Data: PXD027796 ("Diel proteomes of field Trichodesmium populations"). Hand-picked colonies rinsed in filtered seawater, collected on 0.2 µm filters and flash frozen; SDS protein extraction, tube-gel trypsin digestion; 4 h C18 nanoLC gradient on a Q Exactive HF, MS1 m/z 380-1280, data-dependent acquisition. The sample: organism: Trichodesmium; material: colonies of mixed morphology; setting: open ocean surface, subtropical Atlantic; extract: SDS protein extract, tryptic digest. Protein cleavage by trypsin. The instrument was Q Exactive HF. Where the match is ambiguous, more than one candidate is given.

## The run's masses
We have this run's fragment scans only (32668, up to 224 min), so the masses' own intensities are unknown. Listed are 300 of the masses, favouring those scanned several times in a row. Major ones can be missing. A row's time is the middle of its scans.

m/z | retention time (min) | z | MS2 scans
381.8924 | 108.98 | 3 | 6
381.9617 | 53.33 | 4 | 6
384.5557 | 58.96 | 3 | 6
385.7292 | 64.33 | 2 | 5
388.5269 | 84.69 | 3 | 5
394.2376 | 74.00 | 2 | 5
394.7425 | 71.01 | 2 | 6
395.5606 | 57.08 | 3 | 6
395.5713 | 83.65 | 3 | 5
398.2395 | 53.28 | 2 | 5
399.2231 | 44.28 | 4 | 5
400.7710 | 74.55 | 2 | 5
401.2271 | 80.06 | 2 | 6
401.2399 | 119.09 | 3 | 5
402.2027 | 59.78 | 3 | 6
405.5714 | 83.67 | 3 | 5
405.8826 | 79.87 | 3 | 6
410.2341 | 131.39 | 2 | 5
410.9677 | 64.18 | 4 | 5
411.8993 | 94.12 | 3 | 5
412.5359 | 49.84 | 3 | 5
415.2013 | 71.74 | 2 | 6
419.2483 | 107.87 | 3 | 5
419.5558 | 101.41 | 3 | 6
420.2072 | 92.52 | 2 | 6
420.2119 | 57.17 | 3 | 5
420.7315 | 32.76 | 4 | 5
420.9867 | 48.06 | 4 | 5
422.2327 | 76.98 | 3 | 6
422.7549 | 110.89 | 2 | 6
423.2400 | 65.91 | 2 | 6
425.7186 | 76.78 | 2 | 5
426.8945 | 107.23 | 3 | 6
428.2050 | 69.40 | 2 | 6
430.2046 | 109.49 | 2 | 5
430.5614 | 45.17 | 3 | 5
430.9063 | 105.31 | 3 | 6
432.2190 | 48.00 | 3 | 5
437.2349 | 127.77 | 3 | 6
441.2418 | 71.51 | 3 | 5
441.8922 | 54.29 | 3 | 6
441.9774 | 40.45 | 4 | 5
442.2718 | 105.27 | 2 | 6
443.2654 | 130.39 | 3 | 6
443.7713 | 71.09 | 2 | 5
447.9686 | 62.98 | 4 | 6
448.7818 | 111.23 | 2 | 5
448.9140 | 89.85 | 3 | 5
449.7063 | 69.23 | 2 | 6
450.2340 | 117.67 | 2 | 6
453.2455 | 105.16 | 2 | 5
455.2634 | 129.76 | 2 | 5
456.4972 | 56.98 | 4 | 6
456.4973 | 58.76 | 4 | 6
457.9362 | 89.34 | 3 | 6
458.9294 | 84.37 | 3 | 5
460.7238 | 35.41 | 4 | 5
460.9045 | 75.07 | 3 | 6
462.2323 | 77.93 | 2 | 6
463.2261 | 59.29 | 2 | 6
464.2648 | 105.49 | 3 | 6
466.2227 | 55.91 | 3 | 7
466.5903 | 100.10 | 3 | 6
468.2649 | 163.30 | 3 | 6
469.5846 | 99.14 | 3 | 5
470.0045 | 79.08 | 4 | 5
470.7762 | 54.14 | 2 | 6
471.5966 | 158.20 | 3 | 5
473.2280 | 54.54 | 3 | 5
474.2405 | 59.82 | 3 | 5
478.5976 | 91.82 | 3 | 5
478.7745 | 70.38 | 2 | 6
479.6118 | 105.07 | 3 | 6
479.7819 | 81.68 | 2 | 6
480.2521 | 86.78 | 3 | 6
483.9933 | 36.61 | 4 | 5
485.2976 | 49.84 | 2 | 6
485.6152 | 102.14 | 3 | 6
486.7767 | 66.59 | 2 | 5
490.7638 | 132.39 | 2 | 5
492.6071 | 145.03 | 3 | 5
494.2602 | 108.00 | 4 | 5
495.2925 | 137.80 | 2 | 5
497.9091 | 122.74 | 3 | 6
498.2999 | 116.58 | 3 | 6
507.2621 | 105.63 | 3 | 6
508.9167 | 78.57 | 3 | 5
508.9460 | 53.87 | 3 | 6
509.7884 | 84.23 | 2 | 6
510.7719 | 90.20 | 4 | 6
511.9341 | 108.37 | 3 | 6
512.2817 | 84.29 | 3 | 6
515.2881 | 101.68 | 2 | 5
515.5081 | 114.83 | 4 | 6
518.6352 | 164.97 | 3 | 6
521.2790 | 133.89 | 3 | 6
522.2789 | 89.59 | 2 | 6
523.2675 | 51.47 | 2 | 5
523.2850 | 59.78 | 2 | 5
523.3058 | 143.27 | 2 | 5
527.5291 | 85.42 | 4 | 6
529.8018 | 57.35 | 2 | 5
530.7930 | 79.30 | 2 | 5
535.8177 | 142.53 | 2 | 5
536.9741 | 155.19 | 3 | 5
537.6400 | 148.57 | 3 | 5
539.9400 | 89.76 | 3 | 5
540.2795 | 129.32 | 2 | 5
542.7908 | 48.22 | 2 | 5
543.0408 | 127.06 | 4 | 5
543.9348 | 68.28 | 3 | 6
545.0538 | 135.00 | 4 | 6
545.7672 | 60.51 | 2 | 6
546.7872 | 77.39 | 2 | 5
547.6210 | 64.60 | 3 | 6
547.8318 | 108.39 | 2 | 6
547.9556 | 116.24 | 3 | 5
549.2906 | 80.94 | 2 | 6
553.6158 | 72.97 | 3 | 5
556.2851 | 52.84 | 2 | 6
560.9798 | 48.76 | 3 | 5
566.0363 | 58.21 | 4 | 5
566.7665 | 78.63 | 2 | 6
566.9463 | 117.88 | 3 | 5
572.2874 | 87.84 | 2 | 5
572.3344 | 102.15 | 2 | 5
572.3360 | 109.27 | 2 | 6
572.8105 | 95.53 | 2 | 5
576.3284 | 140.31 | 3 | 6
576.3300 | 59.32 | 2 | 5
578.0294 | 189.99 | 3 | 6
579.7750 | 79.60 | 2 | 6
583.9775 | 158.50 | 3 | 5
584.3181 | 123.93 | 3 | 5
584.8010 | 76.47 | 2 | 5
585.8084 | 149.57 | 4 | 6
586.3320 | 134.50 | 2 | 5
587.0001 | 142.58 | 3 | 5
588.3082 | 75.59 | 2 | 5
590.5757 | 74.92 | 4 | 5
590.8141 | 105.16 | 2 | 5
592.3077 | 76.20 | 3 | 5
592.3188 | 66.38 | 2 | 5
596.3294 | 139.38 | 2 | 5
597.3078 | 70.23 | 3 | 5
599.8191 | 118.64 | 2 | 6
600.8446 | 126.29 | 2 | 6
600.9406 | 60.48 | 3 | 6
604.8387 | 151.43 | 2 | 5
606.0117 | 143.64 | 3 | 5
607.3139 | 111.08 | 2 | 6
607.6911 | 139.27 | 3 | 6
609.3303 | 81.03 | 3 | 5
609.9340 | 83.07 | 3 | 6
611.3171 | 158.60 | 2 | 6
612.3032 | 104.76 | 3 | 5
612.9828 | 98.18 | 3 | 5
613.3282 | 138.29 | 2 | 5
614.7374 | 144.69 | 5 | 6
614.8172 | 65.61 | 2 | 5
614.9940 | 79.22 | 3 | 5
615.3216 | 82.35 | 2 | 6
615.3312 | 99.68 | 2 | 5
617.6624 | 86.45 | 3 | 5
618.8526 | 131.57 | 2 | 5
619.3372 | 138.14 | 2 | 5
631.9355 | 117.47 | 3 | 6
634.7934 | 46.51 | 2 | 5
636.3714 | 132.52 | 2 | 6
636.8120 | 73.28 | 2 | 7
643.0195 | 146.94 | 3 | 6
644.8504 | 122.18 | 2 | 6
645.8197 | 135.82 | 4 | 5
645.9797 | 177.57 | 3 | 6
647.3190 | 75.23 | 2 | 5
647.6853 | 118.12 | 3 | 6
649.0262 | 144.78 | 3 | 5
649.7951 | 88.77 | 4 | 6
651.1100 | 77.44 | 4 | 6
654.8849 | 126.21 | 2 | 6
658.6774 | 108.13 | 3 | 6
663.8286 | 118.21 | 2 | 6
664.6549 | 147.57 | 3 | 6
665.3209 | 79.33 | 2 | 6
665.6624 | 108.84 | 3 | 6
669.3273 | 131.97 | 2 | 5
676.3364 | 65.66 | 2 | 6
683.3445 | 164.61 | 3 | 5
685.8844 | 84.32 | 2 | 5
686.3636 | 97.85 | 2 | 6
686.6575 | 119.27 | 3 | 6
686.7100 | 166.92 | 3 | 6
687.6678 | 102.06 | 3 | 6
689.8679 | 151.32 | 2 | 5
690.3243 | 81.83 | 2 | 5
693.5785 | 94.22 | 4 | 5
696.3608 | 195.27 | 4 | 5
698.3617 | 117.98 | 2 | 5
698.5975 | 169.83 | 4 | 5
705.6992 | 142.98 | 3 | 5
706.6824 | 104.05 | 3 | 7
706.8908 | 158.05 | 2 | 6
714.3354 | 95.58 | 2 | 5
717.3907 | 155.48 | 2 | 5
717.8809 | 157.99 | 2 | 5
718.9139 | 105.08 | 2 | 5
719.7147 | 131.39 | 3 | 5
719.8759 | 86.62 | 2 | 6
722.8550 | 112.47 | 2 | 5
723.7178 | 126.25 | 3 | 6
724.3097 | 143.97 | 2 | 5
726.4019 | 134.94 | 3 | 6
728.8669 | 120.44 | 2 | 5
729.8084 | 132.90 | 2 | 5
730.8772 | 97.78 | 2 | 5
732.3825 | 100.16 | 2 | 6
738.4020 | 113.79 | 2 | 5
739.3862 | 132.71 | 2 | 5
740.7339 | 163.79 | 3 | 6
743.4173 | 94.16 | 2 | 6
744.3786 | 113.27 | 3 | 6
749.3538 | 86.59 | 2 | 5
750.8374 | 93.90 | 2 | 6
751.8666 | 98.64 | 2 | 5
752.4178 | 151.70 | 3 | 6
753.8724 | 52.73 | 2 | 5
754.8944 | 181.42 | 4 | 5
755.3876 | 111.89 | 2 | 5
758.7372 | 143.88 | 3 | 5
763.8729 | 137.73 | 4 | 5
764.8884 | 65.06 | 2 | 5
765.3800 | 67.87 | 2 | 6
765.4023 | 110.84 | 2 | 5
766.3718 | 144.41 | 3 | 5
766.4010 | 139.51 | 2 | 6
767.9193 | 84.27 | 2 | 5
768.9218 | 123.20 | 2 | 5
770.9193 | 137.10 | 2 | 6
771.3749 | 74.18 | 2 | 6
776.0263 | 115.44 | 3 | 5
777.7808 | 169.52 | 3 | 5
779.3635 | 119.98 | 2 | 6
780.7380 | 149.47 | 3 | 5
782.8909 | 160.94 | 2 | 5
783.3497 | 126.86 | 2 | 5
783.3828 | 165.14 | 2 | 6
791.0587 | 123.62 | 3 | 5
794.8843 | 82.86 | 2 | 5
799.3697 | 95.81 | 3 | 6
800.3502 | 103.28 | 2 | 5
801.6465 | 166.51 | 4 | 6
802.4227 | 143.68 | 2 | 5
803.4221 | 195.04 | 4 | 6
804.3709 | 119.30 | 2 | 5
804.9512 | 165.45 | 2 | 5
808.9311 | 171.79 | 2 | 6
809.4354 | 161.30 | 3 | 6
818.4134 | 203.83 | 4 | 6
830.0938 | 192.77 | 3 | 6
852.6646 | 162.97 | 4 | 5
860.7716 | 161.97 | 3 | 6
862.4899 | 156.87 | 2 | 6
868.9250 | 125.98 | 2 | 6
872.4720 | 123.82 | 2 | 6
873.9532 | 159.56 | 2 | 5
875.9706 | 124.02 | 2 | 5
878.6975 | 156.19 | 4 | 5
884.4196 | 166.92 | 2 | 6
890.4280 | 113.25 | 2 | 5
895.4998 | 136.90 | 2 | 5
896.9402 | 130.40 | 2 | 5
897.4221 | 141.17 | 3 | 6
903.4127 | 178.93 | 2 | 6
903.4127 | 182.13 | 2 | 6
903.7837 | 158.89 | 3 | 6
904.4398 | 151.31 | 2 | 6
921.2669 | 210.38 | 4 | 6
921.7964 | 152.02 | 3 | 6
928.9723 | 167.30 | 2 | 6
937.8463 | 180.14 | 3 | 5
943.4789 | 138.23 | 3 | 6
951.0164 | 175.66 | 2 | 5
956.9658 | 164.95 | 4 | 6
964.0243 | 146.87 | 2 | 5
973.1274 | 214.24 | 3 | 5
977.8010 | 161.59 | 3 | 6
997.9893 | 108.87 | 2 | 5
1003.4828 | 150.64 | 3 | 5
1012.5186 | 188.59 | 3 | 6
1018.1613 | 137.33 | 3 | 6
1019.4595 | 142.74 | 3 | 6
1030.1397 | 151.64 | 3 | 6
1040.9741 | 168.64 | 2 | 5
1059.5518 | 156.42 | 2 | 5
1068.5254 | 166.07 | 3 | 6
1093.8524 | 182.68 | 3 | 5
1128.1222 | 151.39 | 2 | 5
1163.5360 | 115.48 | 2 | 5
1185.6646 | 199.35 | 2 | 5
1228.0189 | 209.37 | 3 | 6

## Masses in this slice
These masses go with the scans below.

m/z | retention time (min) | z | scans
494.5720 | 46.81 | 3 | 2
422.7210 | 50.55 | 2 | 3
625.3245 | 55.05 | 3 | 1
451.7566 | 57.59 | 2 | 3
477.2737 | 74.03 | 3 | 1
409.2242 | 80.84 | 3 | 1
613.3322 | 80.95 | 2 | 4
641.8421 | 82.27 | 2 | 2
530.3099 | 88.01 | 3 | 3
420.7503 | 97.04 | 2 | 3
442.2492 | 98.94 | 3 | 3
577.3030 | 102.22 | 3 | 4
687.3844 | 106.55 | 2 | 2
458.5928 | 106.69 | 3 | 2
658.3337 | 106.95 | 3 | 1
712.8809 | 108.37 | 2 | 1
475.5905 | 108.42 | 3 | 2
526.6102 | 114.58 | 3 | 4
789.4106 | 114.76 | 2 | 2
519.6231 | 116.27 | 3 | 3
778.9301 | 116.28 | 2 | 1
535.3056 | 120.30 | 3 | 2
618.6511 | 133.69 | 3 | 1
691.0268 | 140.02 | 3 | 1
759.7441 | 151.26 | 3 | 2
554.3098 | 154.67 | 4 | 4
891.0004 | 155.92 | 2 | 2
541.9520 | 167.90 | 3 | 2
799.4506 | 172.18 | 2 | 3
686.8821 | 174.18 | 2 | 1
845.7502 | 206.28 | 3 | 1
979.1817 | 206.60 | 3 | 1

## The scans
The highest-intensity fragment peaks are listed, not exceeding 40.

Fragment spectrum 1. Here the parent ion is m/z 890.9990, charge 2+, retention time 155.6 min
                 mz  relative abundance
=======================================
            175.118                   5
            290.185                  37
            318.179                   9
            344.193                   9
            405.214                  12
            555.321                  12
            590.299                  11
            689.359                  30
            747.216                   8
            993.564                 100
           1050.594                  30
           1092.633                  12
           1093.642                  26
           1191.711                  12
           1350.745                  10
Annotation: 175.118 [y_1], 290.185 [a_2], 318.179 [b_2], 405.214 [b_3], 555.321 [y_5], 590.299 [b_5], 689.359 [b_6], 993.564 [y_9], 1092.633 [y_10], 1191.711 [y_11]
Interpretation: [Carbamidomethyl]-LFSGQVVPVIEPVSPR
ID confidence: 40%

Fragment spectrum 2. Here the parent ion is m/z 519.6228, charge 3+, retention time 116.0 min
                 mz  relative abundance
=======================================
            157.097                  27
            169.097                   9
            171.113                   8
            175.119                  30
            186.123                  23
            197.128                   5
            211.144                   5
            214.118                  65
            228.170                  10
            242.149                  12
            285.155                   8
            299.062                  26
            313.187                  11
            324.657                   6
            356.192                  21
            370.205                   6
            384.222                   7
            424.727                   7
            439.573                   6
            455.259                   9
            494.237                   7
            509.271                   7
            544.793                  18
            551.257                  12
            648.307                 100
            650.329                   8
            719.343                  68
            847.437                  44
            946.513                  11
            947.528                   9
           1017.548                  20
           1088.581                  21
Annotation: 157.097 [b_2], 169.097 [internal-AP], 171.113 [internal-VA], 175.119 [y_1], 186.123 [internal-VN-CO], 214.118 [internal-VN], 228.170 [a_3], 242.149 [internal-VAA], 285.155 [internal-NVA], 313.187 [internal-VVN], 324.657 [y_6++], 356.192 [internal-NVAA], 370.205 [b_4], 384.222 [internal-VNVA], 494.237 [y_4], 509.271 [y_10++], 544.793 [y_11++], 551.257 [y_5], 648.307 [y_6], 719.343 [y_7], 847.437 [y_8], 946.513 [y_9], 1017.548 [y_10], 1088.581 [y_11]
Interpretation: GVVNVAAVKAPGFGDR
ID confidence: 99%

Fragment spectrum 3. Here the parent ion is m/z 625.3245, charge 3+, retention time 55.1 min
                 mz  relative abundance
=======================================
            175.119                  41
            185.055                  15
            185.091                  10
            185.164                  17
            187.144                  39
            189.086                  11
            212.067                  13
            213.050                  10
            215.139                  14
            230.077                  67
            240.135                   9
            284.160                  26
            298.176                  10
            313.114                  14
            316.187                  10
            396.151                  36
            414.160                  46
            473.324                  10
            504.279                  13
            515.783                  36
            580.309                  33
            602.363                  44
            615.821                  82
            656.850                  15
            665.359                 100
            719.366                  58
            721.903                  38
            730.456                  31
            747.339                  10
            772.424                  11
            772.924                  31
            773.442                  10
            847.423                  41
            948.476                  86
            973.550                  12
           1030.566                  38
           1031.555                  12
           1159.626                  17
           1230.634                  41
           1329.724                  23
Annotation: 175.119 [y_1], 187.144 [internal-TI-CO], 212.067 [b_2-H2O], 213.050 [b_2-NH3], 215.139 [internal-TI], 230.077 [b_2], 298.176 [internal-TTI-H2O], 313.114 [b_3-H2O], 316.187 [internal-TTI], 414.160 [b_4-H2O], 473.324 [y_4], 515.783 [y_9++], 580.309 [y_10++], 602.363 [y_5], 615.821 [y_11++], 656.850 [y_12-NH3++], 665.359 [y_12++], 721.903 [y_13++], 730.456 [y_6], 772.424 [y_14++], 973.550 [y_8], 1030.566 [y_9], 1159.626 [y_10], 1230.634 [y_11], 1329.724 [y_12]
Interpretation: DNTTIVAEGNEKEVKAR
ID confidence: 99%

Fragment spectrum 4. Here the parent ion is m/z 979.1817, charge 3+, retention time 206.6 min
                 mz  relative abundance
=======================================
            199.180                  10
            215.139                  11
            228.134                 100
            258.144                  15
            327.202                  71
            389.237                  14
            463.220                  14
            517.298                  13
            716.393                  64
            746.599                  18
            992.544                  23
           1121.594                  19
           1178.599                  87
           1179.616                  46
Annotation: 228.134 [b_2], 258.144 [y_2-H2O], 327.202 [b_3], 389.237 [y_3], 463.220 [internal-IGEY], 517.298 [y_4], 716.393 [y_6], 992.544 [y_8], 1121.594 [y_9], 1178.599 [y_10]
Interpretation: INVVEVTKVDTDAM[Oxidation]LIGEYIAQQLEK
ID confidence: 90%

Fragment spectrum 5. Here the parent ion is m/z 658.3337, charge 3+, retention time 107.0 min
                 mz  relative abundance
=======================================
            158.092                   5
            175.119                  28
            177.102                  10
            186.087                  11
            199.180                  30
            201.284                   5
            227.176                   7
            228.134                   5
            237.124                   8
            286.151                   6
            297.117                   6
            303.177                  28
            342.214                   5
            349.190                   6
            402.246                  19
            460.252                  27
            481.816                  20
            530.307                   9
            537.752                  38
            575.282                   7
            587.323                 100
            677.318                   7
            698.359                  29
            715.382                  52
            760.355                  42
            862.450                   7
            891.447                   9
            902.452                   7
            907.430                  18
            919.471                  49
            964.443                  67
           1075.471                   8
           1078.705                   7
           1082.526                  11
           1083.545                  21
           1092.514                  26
Annotation: 158.092 [y_1-NH3], 175.119 [y_1], 186.087 [internal-QG], 228.134 [internal-NL], 286.151 [y_2-NH3], 303.177 [y_2], 342.214 [b_3], 402.246 [y_3], 530.307 [y_4], 587.323 [y_5], 698.359 [y_6-NH3], 715.382 [y_6], 862.450 [y_7], 891.447 [b_8], 902.452 [y_8-NH3], 919.471 [y_8], 1082.526 [y_9]
Interpretation: VKNLGDTYYGFQGQVQR
ID confidence: 99%

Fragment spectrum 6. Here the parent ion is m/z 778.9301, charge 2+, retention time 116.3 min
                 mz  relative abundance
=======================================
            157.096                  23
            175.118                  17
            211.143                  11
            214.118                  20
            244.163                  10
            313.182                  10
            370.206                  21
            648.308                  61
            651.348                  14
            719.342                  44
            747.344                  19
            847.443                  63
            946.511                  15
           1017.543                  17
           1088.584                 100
Same neutral mass as scan 2, in a different charge state and at about the same time. The peaks in common include that scan's b_4, y_1, y_6, y_7, y_8, y_9, y_10 and y_11.
Annotation: 157.096 [b_2], 175.118 [y_1], 214.118 [internal-VN], 370.206 [b_4], 648.308 [y_6], 651.348 [y_13++], 719.342 [y_7], 847.443 [y_8], 946.511 [y_9], 1017.543 [y_10], 1088.584 [y_11]
Interpretation: GVVNVAAVKAPGFGDR
ID confidence: 99%

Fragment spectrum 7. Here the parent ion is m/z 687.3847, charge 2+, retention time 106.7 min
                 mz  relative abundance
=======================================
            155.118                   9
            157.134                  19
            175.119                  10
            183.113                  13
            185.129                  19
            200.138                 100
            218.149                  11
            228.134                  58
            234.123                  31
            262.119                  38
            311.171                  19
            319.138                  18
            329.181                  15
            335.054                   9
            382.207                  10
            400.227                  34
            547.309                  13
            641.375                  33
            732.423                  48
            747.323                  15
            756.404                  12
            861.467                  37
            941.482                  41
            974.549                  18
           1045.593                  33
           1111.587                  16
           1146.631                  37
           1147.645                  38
Annotation: 157.134 [internal-AL-CO], 185.129 [internal-AL], 200.138 [a_2], 218.149 [y_2], 228.134 [b_2], 311.171 [b_3-H2O], 329.181 [b_3], 382.207 [b_4-H2O], 547.309 [y_5], 732.423 [y_7], 861.467 [y_8], 974.549 [y_9], 1045.593 [y_10], 1146.631 [y_11]
Interpretation: NLTALEGKISEAK
ID confidence: 99%

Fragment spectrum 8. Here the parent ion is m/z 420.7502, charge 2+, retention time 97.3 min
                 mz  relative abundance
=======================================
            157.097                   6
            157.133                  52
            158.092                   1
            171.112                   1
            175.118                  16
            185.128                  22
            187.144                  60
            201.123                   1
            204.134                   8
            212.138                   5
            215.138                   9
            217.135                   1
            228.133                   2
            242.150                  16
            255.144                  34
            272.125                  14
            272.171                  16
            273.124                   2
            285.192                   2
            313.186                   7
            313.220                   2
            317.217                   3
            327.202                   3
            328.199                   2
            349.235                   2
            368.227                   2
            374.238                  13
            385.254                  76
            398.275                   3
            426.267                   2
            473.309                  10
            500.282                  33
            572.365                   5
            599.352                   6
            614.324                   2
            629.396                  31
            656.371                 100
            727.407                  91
Annotation: 157.097 [internal-GV], 157.133 [a_2], 158.092 [y_1-NH3], 175.118 [y_1], 185.128 [b_2], 228.133 [internal-AGV], 242.150 [b_3], 255.144 [y_2-NH3], 272.125 [internal-GVD], 272.171 [y_2], 368.227 [y_3-NH3], 385.254 [y_3], 500.282 [y_4], 599.352 [y_5], 656.371 [y_6], 727.407 [y_7]
Interpretation: IAGVDLPR
ID confidence: 99%

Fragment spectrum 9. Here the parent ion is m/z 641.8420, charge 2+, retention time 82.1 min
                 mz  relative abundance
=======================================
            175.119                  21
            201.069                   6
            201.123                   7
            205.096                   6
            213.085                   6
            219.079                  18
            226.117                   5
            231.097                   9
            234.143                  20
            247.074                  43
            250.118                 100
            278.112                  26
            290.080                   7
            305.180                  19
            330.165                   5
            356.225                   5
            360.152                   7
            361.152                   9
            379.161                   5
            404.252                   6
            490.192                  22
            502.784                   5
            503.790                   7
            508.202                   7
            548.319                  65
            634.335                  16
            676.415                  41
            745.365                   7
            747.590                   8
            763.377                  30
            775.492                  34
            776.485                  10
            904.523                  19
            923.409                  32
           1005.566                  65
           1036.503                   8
Annotation: 175.119 [y_1], 213.085 [internal-TE-H2O], 231.097 [internal-TE], 250.118 [a_2], 278.112 [b_2], 330.165 [internal-TEV], 361.152 [b_3-H2O], 379.161 [b_3], 490.192 [b_4-H2O], 508.202 [b_4], 548.319 [y_4], 676.415 [y_5], 775.492 [y_6], 904.523 [y_7], 1005.566 [y_8]
Interpretation: [Carbamidomethyl]-GYTEVKPYLR
ID confidence: 65%

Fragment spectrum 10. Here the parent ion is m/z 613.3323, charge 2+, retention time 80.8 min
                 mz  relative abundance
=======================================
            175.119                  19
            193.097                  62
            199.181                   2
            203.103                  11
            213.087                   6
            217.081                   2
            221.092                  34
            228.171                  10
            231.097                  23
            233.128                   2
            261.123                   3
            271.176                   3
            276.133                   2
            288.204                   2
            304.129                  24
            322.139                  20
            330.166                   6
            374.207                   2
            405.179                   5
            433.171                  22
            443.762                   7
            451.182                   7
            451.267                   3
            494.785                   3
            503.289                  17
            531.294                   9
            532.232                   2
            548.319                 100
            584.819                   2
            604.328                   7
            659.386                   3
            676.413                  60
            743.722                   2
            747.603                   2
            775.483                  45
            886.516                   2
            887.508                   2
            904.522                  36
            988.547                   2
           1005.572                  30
Annotation: 175.119 [y_1], 193.097 [a_2], 203.103 [internal-TE-CO], 213.087 [internal-TE-H2O], 221.092 [b_2], 228.171 [internal-VK], 231.097 [internal-TE], 233.128 [internal-PY-CO], 261.123 [internal-PY], 271.176 [y_2-NH3], 288.204 [y_2], 304.129 [b_3-H2O], 322.139 [b_3], 330.166 [internal-TEV], 374.207 [internal-PYL], 433.171 [b_4-H2O], 443.762 [y_7-H2O++], 451.182 [b_4], 451.267 [y_3], 503.289 [y_8++], 531.294 [y_4-NH3], 548.319 [y_4], 584.819 [y_9++], 604.328 [precursor-H2O++], 659.386 [y_5-NH3], 676.413 [y_5], 775.483 [y_6], 886.516 [y_7-H2O], 904.522 [y_7], 988.547 [y_8-NH3], 1005.572 [y_8]
Interpretation: GYTEVKPYLR
ID confidence: 99%

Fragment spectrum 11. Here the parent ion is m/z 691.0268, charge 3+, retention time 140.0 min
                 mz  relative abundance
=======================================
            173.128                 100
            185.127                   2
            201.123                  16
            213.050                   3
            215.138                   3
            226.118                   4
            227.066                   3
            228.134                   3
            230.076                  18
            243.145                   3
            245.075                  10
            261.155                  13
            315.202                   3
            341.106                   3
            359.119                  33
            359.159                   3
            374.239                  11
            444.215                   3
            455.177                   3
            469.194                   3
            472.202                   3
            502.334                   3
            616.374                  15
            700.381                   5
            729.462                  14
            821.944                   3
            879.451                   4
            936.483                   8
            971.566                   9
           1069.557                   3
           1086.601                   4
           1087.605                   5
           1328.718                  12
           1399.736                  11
Annotation: no ion series assigned
Interpretation: no peptide assigned

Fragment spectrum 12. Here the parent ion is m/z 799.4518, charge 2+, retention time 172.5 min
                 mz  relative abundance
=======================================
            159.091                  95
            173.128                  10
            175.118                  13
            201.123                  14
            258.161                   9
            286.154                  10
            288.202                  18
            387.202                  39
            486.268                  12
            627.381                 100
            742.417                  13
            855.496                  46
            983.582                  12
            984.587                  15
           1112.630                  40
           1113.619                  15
Annotation: 159.091 [immonium W], 173.128 [a_2], 175.118 [y_1], 201.123 [b_2], 258.161 [internal-WV-CO], 286.154 [internal-WV], 288.202 [y_2], 387.202 [b_3], 486.268 [b_4], 627.381 [y_5], 855.496 [y_7], 983.582 [y_8], 984.587 [y_8 isotope], 1112.630 [y_9]
Interpretation: SLWVEKIDPIELR
ID confidence: 99%

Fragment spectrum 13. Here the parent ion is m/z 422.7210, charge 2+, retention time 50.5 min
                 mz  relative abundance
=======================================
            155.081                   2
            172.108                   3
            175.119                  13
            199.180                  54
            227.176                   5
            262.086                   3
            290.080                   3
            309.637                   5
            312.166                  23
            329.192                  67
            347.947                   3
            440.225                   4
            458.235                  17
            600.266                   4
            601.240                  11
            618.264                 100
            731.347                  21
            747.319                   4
Annotation: 155.081 [internal-PG], 175.119 [y_1], 199.180 [a_2], 227.176 [b_2], 262.086 [internal-C[Carbamidomethyl]E-CO], 290.080 [internal-C[Carbamidomethyl]E], 309.637 [y_5++], 312.166 [y_3-NH3], 329.192 [y_3], 440.225 [y_4-H2O], 458.235 [y_4], 601.240 [y_5-NH3], 618.264 [y_5], 731.347 [y_6]
Interpretation: LLC[Carbamidomethyl]EPGR
ID confidence: 99%

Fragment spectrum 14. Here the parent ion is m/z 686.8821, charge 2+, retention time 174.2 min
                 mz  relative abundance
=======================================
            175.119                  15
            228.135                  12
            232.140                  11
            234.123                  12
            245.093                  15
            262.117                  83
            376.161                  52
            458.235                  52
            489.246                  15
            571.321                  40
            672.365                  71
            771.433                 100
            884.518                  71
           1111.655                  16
Annotation: 175.119 [y_1], 228.135 [internal-NL], 232.140 [y_2], 234.123 [a_2], 245.093 [b_2-NH3], 262.117 [b_2], 376.161 [b_3], 458.235 [y_4], 489.246 [b_4], 571.321 [y_5], 672.365 [y_6], 771.433 [y_7], 884.518 [y_8], 1111.655 [y_10]
Interpretation: NFNLLVTLPEGR
ID confidence: 99%

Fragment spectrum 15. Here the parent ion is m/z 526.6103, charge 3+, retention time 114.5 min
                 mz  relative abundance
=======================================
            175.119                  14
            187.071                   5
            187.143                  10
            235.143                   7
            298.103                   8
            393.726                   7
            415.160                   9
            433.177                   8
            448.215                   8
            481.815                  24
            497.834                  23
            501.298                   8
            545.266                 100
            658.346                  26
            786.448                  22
Annotation: 175.119 [y_1], 187.071 [b_2], 298.103 [b_3-H2O], 393.726 [y_7++], 448.215 [y_4], 545.266 [y_5], 658.346 [y_6], 786.448 [y_7]
Interpretation: EGEYVTIKLPSGER
ID confidence: 90%

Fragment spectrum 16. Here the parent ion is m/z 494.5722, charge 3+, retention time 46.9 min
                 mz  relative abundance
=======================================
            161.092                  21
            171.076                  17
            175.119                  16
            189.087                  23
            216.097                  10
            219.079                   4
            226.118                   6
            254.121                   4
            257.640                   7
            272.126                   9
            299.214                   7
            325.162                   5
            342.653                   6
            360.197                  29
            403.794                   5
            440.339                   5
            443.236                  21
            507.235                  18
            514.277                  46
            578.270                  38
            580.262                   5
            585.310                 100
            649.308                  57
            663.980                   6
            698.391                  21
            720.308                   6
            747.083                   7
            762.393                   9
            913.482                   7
Annotation: 161.092 [a_2], 171.076 [b_2-H2O], 175.119 [y_1], 189.087 [b_2], 216.097 [internal-SQ], 219.079 [internal-AM[Oxidation]], 254.121 [y_4++], 272.126 [b_3-H2O], 325.162 [y_6++], 360.197 [y_3], 443.236 [y_4-CH4SO], 507.235 [y_4], 578.270 [y_5], 585.310 [y_6-CH4SO], 649.308 [y_6], 698.391 [y_7-CH4SO], 720.308 [b_7], 762.393 [y_7], 913.482 [y_9-CH4SO]
Interpretation: STTSQNTLAAM[Oxidation]ANR
ID confidence: 99%

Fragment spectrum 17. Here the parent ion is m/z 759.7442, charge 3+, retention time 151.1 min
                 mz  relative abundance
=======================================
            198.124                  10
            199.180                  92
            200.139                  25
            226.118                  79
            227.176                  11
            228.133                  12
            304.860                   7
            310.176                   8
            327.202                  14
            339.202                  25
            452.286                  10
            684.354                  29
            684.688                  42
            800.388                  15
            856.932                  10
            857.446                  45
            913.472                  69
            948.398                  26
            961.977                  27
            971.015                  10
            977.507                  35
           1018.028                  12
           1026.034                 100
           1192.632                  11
Annotation: 198.124 [internal-PQ-CO], 199.180 [a_2], 226.118 [internal-PQ], 227.176 [b_2], 310.176 [y_2], 339.202 [internal-IPQ], 452.286 [b_4], 684.354 [y_19+++], 684.688 [y_19+++ isotope], 800.388 [y_15++], 856.932 [y_16++], 913.472 [y_17++], 948.398 [y_9], 977.507 [y_18++], 1026.034 [y_19++]
Interpretation: LIPQLIVIRPADGNETSGAYK plus a sodium ion in place of a proton (+21.982 Da), site not determined
ID confidence: 40%

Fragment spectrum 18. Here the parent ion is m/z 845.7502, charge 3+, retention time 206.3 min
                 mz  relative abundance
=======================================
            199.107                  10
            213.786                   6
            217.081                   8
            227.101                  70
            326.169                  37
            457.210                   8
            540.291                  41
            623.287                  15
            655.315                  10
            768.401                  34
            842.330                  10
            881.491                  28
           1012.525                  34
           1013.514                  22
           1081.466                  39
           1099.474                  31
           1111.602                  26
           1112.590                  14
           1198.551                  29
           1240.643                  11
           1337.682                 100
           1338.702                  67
Annotation: 199.107 [internal-PE-CO], 217.081 [internal-DT], 227.101 [internal-PE], 326.169 [internal-VPE], 457.210 [internal-PEVM], 540.291 [y_4], 623.287 [b_8], 655.315 [y_5], 768.401 [y_6], 881.491 [y_7], 1012.525 [y_8], 1081.466 [b_12-H2O], 1099.474 [b_12], 1111.602 [y_9], 1198.551 [b_13], 1240.643 [y_10], 1337.682 [y_11]
Interpretation: GVGGHTGGPYDTVPEVMILDAFFR
ID confidence: 90%

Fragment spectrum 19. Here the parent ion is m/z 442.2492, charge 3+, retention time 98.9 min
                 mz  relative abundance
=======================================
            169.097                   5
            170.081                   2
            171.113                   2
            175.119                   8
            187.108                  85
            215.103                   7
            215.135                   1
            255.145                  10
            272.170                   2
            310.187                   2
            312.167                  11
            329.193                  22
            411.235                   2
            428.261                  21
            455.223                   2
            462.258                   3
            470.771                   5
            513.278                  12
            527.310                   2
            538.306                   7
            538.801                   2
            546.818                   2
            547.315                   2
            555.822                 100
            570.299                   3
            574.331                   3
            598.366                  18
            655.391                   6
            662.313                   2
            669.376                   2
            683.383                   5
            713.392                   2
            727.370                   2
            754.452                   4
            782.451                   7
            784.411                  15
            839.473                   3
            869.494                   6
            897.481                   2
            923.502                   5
Annotation: 171.113 [internal-GL], 175.119 [y_1], 187.108 [a_2], 215.103 [b_2], 255.145 [y_2-NH3], 272.170 [y_2], 312.167 [y_3-NH3], 329.193 [y_3], 411.235 [y_4-NH3], 428.261 [y_4], 462.258 [y_9-NH3++], 470.771 [y_9++], 527.310 [y_10++], 546.818 [y_11-H2O++], 547.315 [y_11-NH3++], 555.822 [y_11++], 598.366 [y_6], 713.392 [y_7], 727.370 [b_7], 897.481 [b_9], 923.502 [y_9-NH3]
Interpretation: DVGLRADGIVGPR
ID confidence: 99%

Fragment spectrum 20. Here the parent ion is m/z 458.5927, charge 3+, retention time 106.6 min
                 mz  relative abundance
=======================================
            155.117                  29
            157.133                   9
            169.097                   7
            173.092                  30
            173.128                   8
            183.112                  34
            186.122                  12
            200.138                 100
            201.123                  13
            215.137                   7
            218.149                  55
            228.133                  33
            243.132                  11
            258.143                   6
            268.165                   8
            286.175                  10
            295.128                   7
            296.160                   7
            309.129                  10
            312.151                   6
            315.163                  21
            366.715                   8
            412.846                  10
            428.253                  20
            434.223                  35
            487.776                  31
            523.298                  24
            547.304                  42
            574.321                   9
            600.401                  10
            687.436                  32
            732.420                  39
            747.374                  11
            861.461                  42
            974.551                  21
Same neutral mass as scan 7, at another charge and at about the same time. The peaks in common include that scan's b_2, y_2, y_5, y_7, y_8 and y_9.
Annotation: 173.092 [internal-TA], 186.122 [internal-GK], 200.138 [a_2], 201.123 [y_2-NH3], 215.137 [internal-LT], 218.149 [y_2], 228.133 [b_2], 243.132 [internal-LE], 268.165 [internal-LTA-H2O], 286.175 [internal-LTA], 312.151 [b_3-NH3], 315.163 [internal-EGK], 366.715 [y_7++], 434.223 [y_4], 487.776 [y_9++], 523.298 [y_10++], 547.304 [y_5], 732.420 [y_7], 861.461 [y_8], 974.551 [y_9]
Interpretation: NLTALEGKISEAK
ID confidence: 99%

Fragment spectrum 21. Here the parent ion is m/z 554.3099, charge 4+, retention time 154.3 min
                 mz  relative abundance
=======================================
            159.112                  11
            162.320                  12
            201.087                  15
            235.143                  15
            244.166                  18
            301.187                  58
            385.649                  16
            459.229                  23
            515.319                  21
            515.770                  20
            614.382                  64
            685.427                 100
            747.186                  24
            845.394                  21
Annotation: 201.087 [internal-AE], 244.166 [y_2], 301.187 [y_3], 459.229 [b_8++], 515.319 [y_5], 515.770 [b_9++], 614.382 [y_6], 685.427 [y_7]
Interpretation: RALEKGM[Oxidation]DILAESVAVTLGPK
ID confidence: 90%

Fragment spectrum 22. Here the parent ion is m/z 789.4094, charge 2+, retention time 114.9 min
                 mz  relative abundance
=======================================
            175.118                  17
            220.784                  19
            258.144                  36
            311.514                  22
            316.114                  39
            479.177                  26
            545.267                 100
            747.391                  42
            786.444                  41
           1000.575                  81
Same neutral mass as scan 15, at another charge and at about the same time. The peaks in common include scan 15's y_1, y_5 and y_7.
Annotation: 175.118 [y_1], 316.114 [b_3], 479.177 [b_4], 545.267 [y_5], 786.444 [y_7], 1000.575 [y_9]
Interpretation: EGEYVTIKLPSGER
ID confidence: 90%

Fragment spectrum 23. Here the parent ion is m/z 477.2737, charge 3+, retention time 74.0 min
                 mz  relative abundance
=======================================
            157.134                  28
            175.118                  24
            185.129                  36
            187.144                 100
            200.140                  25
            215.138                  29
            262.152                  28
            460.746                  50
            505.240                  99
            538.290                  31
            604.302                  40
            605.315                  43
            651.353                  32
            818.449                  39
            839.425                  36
Annotation: 157.134 [a_2], 175.118 [y_1], 185.129 [b_2], 187.144 [internal-TL-CO], 200.140 [internal-AK], 215.138 [internal-TL], 262.152 [y_2], 505.240 [y_4], 538.290 [y_9++], 604.302 [y_5], 818.449 [y_7]
Interpretation: IAVAKETLVNESR
ID confidence: 99%

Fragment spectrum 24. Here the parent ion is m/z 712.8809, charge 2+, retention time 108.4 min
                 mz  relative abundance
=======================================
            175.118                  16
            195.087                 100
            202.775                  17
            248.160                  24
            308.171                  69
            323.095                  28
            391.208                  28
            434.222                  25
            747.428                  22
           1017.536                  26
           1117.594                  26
Annotation: 195.087 [b_2], 248.160 [y_2], 308.171 [b_3], 391.208 [b_4-H2O], 434.222 [y_4], 1117.594 [y_10]
Interpretation: HGLTPILC[Carbamidomethyl]VGETK
ID confidence: 90%

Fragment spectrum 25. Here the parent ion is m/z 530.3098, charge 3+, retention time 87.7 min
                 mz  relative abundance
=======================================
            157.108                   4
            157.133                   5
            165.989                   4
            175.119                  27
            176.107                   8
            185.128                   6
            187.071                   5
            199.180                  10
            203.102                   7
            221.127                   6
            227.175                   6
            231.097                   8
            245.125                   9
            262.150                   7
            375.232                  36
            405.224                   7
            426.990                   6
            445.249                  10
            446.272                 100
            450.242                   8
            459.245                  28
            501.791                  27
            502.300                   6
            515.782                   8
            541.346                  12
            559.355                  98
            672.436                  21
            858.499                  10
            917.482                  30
Annotation: 157.108 [y_1-H2O], 157.133 [internal-LA-CO], 175.119 [y_1], 185.128 [internal-LA], 187.071 [internal-GE], 199.180 [internal-IL-CO], 221.127 [a_2], 227.175 [internal-IL], 245.125 [y_2-NH3], 262.150 [y_2], 375.232 [y_3], 405.224 [b_3], 446.272 [y_4], 450.242 [b_8-H2O++], 459.245 [b_8++], 515.782 [b_9++], 541.346 [y_5-H2O], 559.355 [y_5], 672.436 [y_6], 858.499 [y_8], 917.482 [b_8]
Interpretation: FTRKPTGEILAISR
ID confidence: 99%

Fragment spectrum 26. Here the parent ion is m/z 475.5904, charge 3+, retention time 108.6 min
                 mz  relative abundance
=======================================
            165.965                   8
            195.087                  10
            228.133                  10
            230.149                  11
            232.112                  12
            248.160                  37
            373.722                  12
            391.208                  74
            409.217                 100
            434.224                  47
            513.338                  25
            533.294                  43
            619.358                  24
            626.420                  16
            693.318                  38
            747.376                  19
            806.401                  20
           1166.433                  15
The same neutral mass as scan 24, in a different charge state and at about the same time. Recurring here: that scan's b_2, y_2 and y_4.
Annotation: 195.087 [b_2], 230.149 [y_2-H2O], 248.160 [y_2], 391.208 [b_4-H2O], 409.217 [b_4], 434.224 [y_4], 533.294 [y_5], 619.358 [b_6], 693.318 [y_6], 806.401 [y_7]
Interpretation: HGLTPILC[Carbamidomethyl]VGETK
ID confidence: 99%

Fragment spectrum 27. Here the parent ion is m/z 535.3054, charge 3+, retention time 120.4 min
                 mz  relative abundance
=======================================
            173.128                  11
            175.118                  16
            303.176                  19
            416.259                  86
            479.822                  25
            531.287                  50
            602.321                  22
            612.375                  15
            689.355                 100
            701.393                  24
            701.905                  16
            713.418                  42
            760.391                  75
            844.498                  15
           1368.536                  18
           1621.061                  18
Annotation: 303.176 [y_3], 416.259 [y_4], 531.287 [y_5], 602.321 [y_6], 612.375 [b_6-H2O], 689.355 [y_7], 713.418 [b_7-H2O], 760.391 [y_8]
Interpretation: KSVLTTTIASADLGGR[Methyl]
ID confidence: 35%

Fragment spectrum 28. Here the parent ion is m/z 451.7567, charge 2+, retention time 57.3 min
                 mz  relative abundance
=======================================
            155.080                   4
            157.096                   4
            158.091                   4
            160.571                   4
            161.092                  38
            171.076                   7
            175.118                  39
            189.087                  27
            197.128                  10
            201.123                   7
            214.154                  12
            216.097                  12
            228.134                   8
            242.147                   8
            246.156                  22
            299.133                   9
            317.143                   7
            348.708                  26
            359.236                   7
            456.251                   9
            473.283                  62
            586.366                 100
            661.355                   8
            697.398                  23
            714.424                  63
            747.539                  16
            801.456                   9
Annotation: 158.091 [y_1-NH3], 161.092 [a_2], 171.076 [b_2-H2O], 175.118 [y_1], 189.087 [b_2], 214.154 [internal-QL-CO], 216.097 [internal-SQ], 228.134 [internal-LN], 242.147 [internal-QL], 246.156 [y_2], 299.133 [b_3-H2O], 317.143 [b_3], 359.236 [y_3], 456.251 [y_4-NH3], 473.283 [y_4], 586.366 [y_5], 697.398 [y_6-NH3], 714.424 [y_6], 801.456 [y_7]
Interpretation: TSQLNLAR
ID confidence: 99%

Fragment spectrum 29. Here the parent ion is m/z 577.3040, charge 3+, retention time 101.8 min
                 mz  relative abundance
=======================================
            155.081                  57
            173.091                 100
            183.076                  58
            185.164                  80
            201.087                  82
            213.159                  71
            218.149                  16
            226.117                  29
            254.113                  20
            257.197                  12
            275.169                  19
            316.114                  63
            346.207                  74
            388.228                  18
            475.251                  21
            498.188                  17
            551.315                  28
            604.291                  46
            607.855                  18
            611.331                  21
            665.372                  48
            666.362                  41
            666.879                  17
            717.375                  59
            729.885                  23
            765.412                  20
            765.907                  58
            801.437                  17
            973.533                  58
Annotation: 173.091 [a_2], 183.076 [b_2-H2O], 201.087 [b_2], 218.149 [y_2], 254.113 [b_3-H2O], 257.197 [internal-KK], 275.169 [y_3], 316.114 [internal-AED], 346.207 [y_4], 475.251 [y_5], 498.188 [b_5-H2O], 551.315 [y_10++], 604.291 [y_6], 607.855 [y_11++], 665.372 [y_12++], 717.375 [y_7], 729.885 [y_13++], 765.412 [y_14++], 973.533 [y_9]
Interpretation: EAAEDIKKQLEEAGAK
ID confidence: 99%

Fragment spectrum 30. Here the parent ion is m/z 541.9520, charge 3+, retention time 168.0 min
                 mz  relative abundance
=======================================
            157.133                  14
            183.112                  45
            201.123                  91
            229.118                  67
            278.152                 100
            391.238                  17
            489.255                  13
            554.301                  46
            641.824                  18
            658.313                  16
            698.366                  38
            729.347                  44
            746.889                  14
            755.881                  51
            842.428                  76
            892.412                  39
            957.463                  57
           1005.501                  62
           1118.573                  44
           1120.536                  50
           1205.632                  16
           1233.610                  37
Annotation: no ion series assigned
Interpretation: no peptide assigned

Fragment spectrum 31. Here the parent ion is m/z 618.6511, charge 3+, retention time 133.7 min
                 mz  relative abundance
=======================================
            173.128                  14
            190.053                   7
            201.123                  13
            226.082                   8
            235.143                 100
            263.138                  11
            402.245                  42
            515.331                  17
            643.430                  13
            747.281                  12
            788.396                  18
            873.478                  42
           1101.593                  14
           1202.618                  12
Annotation: 235.143 [a_2], 263.138 [b_2], 402.245 [y_3], 515.331 [y_4], 643.430 [y_5], 873.478 [y_7], 1101.593 [y_9], 1202.618 [y_10]
Interpretation: YVQNFTDIDDKILNR
ID confidence: 99%

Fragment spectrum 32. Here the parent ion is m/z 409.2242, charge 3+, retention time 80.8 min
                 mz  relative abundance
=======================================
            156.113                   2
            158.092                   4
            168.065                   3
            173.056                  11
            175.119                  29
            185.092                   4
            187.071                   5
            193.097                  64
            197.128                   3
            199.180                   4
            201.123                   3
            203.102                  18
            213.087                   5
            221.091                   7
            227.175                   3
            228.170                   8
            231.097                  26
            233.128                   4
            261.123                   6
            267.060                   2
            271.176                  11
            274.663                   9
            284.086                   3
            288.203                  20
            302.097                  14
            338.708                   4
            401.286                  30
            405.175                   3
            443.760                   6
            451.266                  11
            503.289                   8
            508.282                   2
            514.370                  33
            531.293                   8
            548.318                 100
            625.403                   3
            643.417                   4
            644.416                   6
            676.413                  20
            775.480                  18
Same neutral mass as scan 10, at another charge and at about the same time. The peaks in common include scan 10's b_2, y_1, y_2, y_3, y_4, y_5, y_6 and y_8++.
Annotation: 158.092 [y_1-NH3], 175.119 [y_1], 193.097 [a_2], 203.102 [internal-TE-CO], 213.087 [internal-TE-H2O], 221.091 [b_2], 228.170 [internal-VK], 231.097 [internal-TE], 233.128 [internal-PY-CO], 261.123 [internal-PY], 271.176 [y_2-NH3], 274.663 [y_4++], 288.203 [y_2], 338.708 [y_5++], 443.760 [y_7-H2O++], 451.266 [y_3], 503.289 [y_8++], 531.293 [y_4-NH3], 548.318 [y_4], 676.413 [y_5], 775.480 [y_6]
Interpretation: GYTEVKPYLR
ID confidence: 99%

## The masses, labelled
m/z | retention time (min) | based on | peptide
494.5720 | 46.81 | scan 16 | STTSQNTLAAM[Oxidation]ANR
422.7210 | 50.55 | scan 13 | LLC[Carbamidomethyl]EPGR
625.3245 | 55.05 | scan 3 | DNTTIVAEGNEKEVKAR
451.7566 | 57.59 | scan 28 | TSQLNLAR
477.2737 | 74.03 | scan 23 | IAVAKETLVNESR
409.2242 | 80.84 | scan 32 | GYTEVKPYLR
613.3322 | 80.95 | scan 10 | GYTEVKPYLR
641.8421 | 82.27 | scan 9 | [Carbamidomethyl]-GYTEVKPYLR (uncertain)
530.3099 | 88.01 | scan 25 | FTRKPTGEILAISR
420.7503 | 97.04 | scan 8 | IAGVDLPR
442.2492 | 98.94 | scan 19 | DVGLRADGIVGPR
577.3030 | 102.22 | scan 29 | EAAEDIKKQLEEAGAK
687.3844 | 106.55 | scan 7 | NLTALEGKISEAK
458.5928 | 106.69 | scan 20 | NLTALEGKISEAK
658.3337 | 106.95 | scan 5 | VKNLGDTYYGFQGQVQR
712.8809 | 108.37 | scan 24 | HGLTPILC[Carbamidomethyl]VGETK
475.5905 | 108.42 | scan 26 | HGLTPILC[Carbamidomethyl]VGETK
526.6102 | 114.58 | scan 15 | EGEYVTIKLPSGER
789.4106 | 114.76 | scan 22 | EGEYVTIKLPSGER
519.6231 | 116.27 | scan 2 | GVVNVAAVKAPGFGDR
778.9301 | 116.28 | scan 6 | GVVNVAAVKAPGFGDR
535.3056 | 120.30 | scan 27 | KSVLTTTIASADLGGR[Methyl] (only a guess)
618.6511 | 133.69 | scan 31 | YVQNFTDIDDKILNR
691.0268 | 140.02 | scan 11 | unlabelled
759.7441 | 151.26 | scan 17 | LIPQLIVIRPADGNETSGAYK and a sodium ion in place of a proton (+21.982 Da), position not fixed by the fragments (only a guess)
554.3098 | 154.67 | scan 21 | RALEKGM[Oxidation]DILAESVAVTLGPK
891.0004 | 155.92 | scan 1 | [Carbamidomethyl]-LFSGQVVPVIEPVSPR (only a guess)
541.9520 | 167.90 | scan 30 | unlabelled
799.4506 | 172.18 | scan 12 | SLWVEKIDPIELR
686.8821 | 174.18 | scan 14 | NFNLLVTLPEGR
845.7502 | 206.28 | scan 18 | GVGGHTGGPYDTVPEVMILDAFFR
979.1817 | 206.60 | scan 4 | INVVEVTKVDTDAM[Oxidation]LIGEYIAQQLEK